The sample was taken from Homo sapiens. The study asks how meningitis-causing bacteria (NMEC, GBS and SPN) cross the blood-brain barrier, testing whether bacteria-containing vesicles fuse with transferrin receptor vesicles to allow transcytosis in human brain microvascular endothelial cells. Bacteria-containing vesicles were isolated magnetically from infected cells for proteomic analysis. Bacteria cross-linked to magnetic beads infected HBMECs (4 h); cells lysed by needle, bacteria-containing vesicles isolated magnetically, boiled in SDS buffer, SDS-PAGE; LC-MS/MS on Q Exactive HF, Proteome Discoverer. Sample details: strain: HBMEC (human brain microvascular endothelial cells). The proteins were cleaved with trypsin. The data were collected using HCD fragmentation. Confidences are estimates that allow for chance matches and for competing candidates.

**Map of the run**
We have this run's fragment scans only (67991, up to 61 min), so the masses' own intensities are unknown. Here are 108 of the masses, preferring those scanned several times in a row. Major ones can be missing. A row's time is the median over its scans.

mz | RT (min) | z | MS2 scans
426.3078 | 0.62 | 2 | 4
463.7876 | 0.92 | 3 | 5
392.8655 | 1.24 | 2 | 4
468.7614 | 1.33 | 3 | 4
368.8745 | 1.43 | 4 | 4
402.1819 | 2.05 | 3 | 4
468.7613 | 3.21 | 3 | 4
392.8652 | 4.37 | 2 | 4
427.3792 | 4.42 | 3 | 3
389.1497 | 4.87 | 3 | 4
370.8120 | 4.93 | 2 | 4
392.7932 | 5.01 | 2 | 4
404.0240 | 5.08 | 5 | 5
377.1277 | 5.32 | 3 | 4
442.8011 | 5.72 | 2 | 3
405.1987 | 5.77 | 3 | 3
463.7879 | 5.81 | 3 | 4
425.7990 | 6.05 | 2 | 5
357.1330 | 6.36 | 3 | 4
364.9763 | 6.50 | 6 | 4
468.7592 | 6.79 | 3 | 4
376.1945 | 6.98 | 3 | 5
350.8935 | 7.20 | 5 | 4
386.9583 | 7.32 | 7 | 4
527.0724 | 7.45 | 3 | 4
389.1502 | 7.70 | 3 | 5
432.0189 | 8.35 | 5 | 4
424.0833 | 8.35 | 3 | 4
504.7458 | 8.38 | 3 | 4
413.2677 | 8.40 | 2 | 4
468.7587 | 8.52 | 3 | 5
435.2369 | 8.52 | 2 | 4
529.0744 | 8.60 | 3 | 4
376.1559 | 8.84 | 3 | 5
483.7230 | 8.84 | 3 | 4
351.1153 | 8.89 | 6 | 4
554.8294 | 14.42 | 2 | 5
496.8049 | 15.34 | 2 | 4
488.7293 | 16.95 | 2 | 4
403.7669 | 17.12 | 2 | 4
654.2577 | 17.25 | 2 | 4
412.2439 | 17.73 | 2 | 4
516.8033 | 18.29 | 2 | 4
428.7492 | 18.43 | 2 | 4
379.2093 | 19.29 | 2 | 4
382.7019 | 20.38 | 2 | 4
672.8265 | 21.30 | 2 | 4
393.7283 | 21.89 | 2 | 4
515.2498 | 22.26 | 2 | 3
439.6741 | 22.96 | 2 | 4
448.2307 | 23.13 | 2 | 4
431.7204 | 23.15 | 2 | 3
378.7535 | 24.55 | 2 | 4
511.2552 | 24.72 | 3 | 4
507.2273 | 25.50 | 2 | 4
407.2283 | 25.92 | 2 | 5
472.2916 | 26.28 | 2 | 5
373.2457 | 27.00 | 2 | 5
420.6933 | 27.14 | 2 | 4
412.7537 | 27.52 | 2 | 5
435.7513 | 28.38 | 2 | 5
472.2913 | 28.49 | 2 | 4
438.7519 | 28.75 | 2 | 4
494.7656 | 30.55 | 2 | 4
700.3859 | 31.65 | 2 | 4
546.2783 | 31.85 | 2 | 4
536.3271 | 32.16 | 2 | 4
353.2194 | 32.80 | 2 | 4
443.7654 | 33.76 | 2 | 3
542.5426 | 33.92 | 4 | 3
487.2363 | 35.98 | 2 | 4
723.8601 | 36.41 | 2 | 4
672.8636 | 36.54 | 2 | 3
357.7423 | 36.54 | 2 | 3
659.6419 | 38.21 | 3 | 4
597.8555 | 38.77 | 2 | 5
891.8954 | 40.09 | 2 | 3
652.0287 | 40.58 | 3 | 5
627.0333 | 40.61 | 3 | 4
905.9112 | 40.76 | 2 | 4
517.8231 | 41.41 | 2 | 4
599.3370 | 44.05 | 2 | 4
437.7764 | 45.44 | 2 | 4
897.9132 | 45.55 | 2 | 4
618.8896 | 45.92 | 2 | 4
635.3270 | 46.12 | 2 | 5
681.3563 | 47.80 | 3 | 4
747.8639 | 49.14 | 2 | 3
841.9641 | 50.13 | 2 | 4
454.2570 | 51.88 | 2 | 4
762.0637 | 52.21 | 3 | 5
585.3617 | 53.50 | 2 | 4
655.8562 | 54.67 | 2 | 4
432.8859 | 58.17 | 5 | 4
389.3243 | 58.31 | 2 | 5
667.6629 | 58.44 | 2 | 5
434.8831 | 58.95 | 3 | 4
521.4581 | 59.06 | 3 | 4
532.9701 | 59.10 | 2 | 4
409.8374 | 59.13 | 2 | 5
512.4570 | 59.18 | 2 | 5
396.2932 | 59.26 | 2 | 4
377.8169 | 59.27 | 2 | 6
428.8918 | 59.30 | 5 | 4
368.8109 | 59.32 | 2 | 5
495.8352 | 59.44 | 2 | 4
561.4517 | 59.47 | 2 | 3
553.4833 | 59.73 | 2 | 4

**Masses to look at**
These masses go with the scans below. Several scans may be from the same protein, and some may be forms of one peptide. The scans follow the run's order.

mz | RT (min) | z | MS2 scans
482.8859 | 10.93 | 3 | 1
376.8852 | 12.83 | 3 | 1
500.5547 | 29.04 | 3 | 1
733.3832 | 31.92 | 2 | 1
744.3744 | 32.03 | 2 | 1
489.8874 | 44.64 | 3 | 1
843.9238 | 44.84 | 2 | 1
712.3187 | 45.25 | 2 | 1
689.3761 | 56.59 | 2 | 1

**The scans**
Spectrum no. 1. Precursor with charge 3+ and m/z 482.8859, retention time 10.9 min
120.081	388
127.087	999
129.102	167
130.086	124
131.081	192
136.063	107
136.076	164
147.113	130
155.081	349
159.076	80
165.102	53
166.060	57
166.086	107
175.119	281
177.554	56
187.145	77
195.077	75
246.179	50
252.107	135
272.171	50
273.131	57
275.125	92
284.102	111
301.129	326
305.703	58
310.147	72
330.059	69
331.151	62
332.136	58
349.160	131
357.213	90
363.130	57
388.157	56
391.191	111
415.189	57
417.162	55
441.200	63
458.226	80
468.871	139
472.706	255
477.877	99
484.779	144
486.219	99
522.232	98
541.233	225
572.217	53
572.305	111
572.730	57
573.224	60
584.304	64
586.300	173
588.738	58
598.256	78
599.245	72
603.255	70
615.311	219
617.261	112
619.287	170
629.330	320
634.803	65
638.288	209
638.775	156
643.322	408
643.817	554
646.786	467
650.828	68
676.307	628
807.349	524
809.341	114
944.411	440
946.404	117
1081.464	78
Hits:
* GPPNHHMGPMSER - 0.99
Source protein: pre-mRNA 3' end processing protein WDR33 (WDR33, Q9C0J8)
Marked peaks:
- a2, 127.09
- y6, 676.31
- y7, 807.35
- y11++, 646.79
- y8, 944.41
- b2, 155.08
- y1, 175.12
- y8++, 472.71
- y9++, 541.23
- y5, 619.29
- internal NH, 252.11
- internal PNH, 349.16
- internal PNHHM, 617.26
- y3, 391.19
- internal PNHH, 486.22
- y4, 522.23
- internal HH, 275.13
- y9, 1081.46
- y10++, 598.26
- y5++, 310.15
- internal MGPM, 417.16

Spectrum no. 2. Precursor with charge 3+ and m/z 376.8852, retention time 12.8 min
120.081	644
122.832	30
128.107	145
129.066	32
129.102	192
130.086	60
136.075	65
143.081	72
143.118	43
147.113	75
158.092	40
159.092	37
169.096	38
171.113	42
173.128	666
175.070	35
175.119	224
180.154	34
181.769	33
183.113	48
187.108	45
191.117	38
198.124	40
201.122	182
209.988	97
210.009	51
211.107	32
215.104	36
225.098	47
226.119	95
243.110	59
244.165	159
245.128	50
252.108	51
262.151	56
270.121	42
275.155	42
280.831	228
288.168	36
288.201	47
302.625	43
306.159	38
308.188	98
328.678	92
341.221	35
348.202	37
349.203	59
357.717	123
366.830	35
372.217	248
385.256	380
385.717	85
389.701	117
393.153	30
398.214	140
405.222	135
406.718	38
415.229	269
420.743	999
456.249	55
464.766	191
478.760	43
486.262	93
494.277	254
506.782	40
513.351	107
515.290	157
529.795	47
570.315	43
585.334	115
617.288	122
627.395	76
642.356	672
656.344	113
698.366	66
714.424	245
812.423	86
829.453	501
Hits:
* SIVDVGLAQAR - 0.85
* anything else - 0.15
Source protein: SPRY domain-containing protein 3 (SPRYD3, Q8NCJ5)
Marked peaks:
- a2, 173.13
- y8, 829.45
- y8++, 415.23
- y7, 714.42
- y1, 175.12
- y9++, 464.77
- b2, 201.12
- y7++, 357.72
- y6++, 308.19
- y8-NH3, 812.42
- y7-NH3++, 349.20
- y9-NH3++, 456.25
- b2-H2O, 183.11
- y1-NH3, 158.09
- y8-NH3++, 406.72
- internal VGLA, 341.22

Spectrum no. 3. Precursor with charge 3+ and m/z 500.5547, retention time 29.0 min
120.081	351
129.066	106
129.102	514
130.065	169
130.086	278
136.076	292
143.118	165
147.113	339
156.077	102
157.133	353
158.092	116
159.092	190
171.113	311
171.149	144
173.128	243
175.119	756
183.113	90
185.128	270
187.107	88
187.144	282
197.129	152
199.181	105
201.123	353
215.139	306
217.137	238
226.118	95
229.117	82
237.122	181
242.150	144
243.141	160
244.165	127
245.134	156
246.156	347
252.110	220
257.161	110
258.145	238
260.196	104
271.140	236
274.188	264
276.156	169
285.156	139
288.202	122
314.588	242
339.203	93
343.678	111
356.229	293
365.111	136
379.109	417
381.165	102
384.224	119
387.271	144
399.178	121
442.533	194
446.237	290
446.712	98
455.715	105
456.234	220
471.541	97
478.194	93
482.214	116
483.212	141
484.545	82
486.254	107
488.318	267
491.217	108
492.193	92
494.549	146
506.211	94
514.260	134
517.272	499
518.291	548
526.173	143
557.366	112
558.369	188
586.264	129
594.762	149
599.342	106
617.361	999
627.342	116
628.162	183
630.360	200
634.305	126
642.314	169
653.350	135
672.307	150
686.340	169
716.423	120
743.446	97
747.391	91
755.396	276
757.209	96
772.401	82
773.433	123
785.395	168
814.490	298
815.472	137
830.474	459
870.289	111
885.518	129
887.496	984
Hits:
* SSHYDELLAAEAR with a calcium ion in place of two protons (+37.947 Da); the site is not settled - 0.90
Source protein: Staphylococcal nuclease domain-containing protein 1 (SND1, Q7KZF4)
Marked peaks:
- y1, 175.12
- y5, 517.27
- b6++, 379.11
- y2, 246.16
- imm. Y, 136.08
- y4, 446.24
- b5++, 314.59
- y6, 630.36
- y11+++, 442.53
- b5, 628.16
- y10++, 594.76
- p-H2O+++, 494.55
- y1-NH3, 158.09
- b7, 870.29
- y12+++, 471.54
- y7, 743.45
- b6, 757.21
- b8++, 492.19

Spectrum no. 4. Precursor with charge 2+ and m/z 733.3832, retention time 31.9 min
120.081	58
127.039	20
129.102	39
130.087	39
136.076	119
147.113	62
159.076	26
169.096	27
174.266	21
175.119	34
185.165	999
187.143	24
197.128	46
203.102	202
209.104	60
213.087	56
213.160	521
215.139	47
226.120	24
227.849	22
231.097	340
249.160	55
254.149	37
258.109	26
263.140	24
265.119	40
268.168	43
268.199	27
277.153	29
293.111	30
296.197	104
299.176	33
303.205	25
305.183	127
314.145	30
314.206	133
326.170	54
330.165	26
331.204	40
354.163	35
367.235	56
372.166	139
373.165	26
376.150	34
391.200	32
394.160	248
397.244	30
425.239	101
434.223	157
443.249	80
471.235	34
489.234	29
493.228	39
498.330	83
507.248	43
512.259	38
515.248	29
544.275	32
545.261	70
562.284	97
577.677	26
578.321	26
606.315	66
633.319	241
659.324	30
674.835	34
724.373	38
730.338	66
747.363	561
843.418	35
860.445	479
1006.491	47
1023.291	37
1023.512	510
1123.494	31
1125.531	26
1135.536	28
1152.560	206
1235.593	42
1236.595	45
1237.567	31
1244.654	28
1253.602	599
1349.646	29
Hits:
* VITEYLNAQESAK - 0.99
Source protein: Staphylococcal nuclease domain-containing protein 1 (SND1, Q7KZF4)
Marked peaks:
- a2, 185.17
- y11, 1253.60
- y7, 747.36
- b2, 213.16
- y9, 1023.51
- y8, 860.45
- internal TE, 231.10
- internal TEY, 394.16
- y6, 633.32
- y10, 1152.56
- internal TE-CO, 203.10
- y4, 434.22
- b3, 314.21
- y3, 305.18
- imm. Y, 136.08
- b3-H2O, 296.20
- b4-H2O, 425.24
- y5, 562.28
- b4, 443.25
- y5-NH3, 545.26
- y7-NH3, 730.34
- b5, 606.32
- y1, 147.11
- internal TE-H2O, 213.09
- internal YL-CO, 249.16
- internal IT, 215.14
- y9-NH3, 1006.49
- internal IT-H2O, 197.13
- y11-H2O iso1, 1236.60
- internal ITEY, 507.25
- y11-H2O, 1235.59
- internal EY-CO, 265.12
- y1-NH3, 130.09
- y1-H2O, 129.10
- p-H2O++, 724.37
- y9++, 512.26
- y8-NH3, 843.42
- y12-H2O++, 674.84
- internal TEY-H2O, 376.15
- y5-H2O, 544.28
- internal YLN, 391.20
- internal EY, 293.11
- internal NAQ, 314.15
- y12-NH3, 1349.65
- internal YL, 277.15
- y10-NH3, 1135.54
- internal SA, 159.08
- internal QE, 258.11
- a5, 578.32
- internal IT-CO, 187.14

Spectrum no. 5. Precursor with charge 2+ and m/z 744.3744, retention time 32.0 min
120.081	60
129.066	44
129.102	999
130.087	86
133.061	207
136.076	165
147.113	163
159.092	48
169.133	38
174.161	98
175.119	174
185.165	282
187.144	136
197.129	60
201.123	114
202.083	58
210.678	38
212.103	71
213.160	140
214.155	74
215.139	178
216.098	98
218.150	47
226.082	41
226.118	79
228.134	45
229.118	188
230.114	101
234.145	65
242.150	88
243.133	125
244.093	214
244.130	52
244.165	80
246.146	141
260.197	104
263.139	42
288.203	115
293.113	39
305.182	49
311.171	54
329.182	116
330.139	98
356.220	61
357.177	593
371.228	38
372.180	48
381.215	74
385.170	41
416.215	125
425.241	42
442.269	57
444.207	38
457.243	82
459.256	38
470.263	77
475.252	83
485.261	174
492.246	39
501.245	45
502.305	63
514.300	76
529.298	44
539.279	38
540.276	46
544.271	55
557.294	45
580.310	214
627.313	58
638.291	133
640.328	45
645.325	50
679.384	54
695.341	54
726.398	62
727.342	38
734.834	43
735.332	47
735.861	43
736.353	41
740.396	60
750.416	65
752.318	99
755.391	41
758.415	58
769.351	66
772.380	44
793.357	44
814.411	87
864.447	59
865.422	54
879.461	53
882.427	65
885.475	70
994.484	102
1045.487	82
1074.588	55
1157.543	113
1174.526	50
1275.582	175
Relative to scan 4, the neutral mass is about 21.98 Da heavier. Recurring here: that scan's b2, y1 and y3. Moved by the same mass: scan 4's y7 to 769.35, y8 to 882.43, y9 to 1045.49, y10 to 1174.53, y11 to 1275.58.
Hits:
* VITEYLNAQESAK + a sodium ion in place of a proton (+21.982 Da) (site open) - 0.90
Source protein: Staphylococcal nuclease domain-containing protein 1 (SND1, Q7KZF4)
Marked peaks:
- y1-H2O, 129.10
- a2, 185.17
- y11, 1275.58
- imm. Y, 136.08
- y1, 147.11
- b2, 213.16
- y11++, 638.29
- y2-NH3, 201.12
- y7-NH3, 752.32
- y1-NH3, 130.09
- y9, 1045.49
- y7, 769.35
- y8, 882.43
- y10, 1174.53
- y3, 305.18
- y2, 218.15
- p-NH3++, 735.86
- b4-H2O, 425.24

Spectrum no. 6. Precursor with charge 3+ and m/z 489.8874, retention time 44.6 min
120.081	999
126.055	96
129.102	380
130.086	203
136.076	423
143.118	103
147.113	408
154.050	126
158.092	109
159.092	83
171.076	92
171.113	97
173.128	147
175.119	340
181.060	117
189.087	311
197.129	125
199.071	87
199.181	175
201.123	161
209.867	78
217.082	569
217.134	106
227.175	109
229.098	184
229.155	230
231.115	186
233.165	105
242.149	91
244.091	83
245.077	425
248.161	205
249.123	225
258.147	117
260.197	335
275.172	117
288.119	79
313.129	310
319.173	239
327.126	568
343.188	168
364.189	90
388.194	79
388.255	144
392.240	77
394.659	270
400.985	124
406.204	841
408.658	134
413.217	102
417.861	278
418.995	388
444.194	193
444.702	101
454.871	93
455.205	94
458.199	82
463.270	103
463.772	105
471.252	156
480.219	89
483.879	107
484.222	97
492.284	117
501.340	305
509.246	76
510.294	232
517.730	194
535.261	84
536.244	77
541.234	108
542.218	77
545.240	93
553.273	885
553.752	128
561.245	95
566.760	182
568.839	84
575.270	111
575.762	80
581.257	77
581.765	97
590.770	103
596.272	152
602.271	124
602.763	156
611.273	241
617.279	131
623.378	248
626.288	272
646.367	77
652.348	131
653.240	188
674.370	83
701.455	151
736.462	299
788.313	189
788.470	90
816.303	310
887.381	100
Hits:
* SEAVVEYVFSGSR with a calcium ion in place of two protons (+37.947 Da) (unlocalised) - 0.90
Source protein: Staphylococcal nuclease domain-containing protein 1 (SND1, Q7KZF4)
Marked peaks:
- imm. F, 120.08
- y5, 553.27
- y4, 406.20
- b2, 217.08
- imm. Y, 136.08
- y1, 175.12
- a2, 189.09
- b7, 816.30
- y11+++, 417.86
- y11++, 626.29
- y3, 319.17
- a7, 788.31
- b6, 653.24
- y11-H2O++, 617.28
- y6, 652.35
- y1-NH3, 158.09
- y9++, 541.23
- p-H2O+++, 483.88
- y10++, 590.77
- y10-H2O++, 581.77
- b2-H2O, 199.07
- y5-H2O, 535.26
- b3, 288.12
- y4-H2O, 388.19
- y5-NH3, 536.24

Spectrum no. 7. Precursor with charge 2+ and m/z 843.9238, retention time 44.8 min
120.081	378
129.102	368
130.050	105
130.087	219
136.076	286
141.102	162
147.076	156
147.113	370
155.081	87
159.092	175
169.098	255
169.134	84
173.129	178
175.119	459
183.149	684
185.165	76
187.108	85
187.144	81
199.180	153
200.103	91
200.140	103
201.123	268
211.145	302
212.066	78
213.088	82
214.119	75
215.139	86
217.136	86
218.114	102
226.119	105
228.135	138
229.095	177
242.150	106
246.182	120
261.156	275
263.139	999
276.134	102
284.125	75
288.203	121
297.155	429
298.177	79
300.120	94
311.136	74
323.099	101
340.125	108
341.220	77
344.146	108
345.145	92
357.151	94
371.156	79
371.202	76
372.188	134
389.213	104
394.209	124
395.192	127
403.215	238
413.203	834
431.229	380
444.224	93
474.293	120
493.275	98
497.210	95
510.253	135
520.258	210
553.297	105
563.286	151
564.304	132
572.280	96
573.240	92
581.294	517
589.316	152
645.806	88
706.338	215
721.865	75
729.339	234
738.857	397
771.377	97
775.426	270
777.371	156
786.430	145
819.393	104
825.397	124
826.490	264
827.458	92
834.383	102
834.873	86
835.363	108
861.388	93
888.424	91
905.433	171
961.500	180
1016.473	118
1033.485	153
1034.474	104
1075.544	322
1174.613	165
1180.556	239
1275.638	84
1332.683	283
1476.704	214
Hits:
* PIPAQFQQAWMQNK - 0.99
Source protein: pre-mRNA 3' end processing protein WDR33 (WDR33, Q9C0J8)
Marked peaks:
- a2, 183.15
- internal PAQ, 297.16
- y12++, 738.86
- imm. F, 120.08
- y1, 147.11
- y1-H2O, 129.10
- b2, 211.15
- y2, 261.16
- y9, 1180.56
- y1-NH3, 130.09
- y5, 706.34
- y12, 1476.70
- y4, 520.26
- imm. W, 159.09
- y7, 905.43
- y6, 777.37
- y8, 1033.49
- y3-NH3, 372.19
- y8-NH3, 1016.47
- y3, 389.21
- internal PAQFQ, 572.28
- internal PAQF, 444.22
- y3-H2O, 371.20

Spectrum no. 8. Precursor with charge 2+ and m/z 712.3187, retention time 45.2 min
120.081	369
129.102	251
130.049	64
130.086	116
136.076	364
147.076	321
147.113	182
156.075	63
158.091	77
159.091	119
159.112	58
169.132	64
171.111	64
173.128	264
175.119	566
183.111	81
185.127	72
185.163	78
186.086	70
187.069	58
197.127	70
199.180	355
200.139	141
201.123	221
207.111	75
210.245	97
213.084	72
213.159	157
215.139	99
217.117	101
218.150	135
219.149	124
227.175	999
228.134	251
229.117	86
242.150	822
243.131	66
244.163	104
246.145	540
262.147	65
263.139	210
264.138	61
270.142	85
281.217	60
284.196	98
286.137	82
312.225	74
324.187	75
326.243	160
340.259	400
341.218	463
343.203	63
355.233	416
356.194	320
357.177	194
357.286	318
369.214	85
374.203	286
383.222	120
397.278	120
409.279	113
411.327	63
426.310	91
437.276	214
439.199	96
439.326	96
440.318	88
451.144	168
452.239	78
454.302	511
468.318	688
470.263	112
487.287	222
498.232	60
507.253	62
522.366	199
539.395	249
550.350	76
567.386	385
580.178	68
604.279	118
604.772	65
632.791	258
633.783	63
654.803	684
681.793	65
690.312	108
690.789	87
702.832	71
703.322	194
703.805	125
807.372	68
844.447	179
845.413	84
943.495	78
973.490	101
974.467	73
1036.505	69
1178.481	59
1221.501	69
Hits:
* DTPDEPWAFPAR + a sodium ion in place of a proton (+21.982 Da) (site open) - 0.90
Source protein: Staphylococcal nuclease domain-containing protein 1 (SND1, Q7KZF4)
Marked peaks:
- y11++, 654.80
- y1, 175.12
- imm. F, 120.08
- y6++, 374.20
- y7, 844.45
- b4, 451.14
- p-NH3++, 703.81
- imm. W, 159.09
- y10++, 604.28
- y8, 973.49
- a3, 286.14
- y1-NH3, 158.09
- b10, 1178.48

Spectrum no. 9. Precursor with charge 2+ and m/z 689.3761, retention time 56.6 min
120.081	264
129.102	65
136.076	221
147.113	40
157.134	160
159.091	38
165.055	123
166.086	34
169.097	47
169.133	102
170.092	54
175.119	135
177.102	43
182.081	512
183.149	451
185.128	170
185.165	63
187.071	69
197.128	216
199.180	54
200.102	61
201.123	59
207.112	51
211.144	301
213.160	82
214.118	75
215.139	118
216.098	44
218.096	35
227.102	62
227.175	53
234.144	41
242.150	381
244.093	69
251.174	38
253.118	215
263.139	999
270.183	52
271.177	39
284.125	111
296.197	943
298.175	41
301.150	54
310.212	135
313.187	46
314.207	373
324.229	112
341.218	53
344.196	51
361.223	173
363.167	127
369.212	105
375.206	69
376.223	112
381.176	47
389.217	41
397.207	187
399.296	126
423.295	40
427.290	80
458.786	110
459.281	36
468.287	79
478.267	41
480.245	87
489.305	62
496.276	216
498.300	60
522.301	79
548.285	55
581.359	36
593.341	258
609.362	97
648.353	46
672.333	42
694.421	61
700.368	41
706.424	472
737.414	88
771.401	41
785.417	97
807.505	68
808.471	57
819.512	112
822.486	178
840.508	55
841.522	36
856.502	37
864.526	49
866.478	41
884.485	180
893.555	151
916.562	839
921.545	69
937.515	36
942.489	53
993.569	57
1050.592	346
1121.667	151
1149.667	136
Hits:
* ALGFPEGLVIQAY - 0.99
Source protein: UV excision repair protein RAD23 homolog B (RAD23B, P54727)
Marked peaks:
- y1, 182.08
- b3, 242.15
- imm. F, 120.08
- imm. Y, 136.08
- internal PEGLV, 496.28
- y2, 253.12
- internal PEGL, 397.21
- b9, 884.49
- a4, 361.22
- b2, 185.13
- a2, 157.13
- y3-H2O, 363.17
- internal PEG, 284.13
- b8, 785.42
- internal PEGLVI, 609.36
- internal VIQ, 341.22
- y3, 381.18
- internal IQA, 313.19
- b7, 672.33
- b9-H2O, 866.48
- b4, 389.22

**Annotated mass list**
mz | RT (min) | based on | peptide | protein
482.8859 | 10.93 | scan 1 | GPPNHHMGPMSER | WDR33
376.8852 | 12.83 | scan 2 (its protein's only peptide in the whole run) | SIVDVGLAQAR | SPRYD3 (rests on one peptide)
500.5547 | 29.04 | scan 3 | SSHYDELLAAEAR with a calcium ion in place of two protons (+37.947 Da) (unlocalised) | SND1
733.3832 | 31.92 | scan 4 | VITEYLNAQESAK | SND1
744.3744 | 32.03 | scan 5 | VITEYLNAQESAK plus a sodium ion in place of a proton (+21.982 Da), site not determined | SND1
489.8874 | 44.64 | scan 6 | SEAVVEYVFSGSR plus a calcium ion in place of two protons (+37.947 Da), site not determined | SND1
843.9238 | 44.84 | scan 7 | PIPAQFQQAWMQNK | WDR33
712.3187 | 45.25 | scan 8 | DTPDEPWAFPAR, carrying a sodium ion in place of a proton (+21.982 Da) at an undetermined site | SND1
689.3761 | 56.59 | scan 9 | ALGFPEGLVIQAY | RAD23B

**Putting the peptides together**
- Scans 1 and 7: 2 peptides of pre-mRNA 3' end processing protein WDR33 (WDR33, Q9C0J8). These scans cover residues 499-512 and 961-973 of its 1336 residues.
- Scans 3, 4, 5, 6 and 8: 4 peptides of Staphylococcal nuclease domain-containing protein 1 (SND1, Q7KZF4). These scans cover residues 72-83, 473-485, 527-539 and 874-886 of its 910 residues.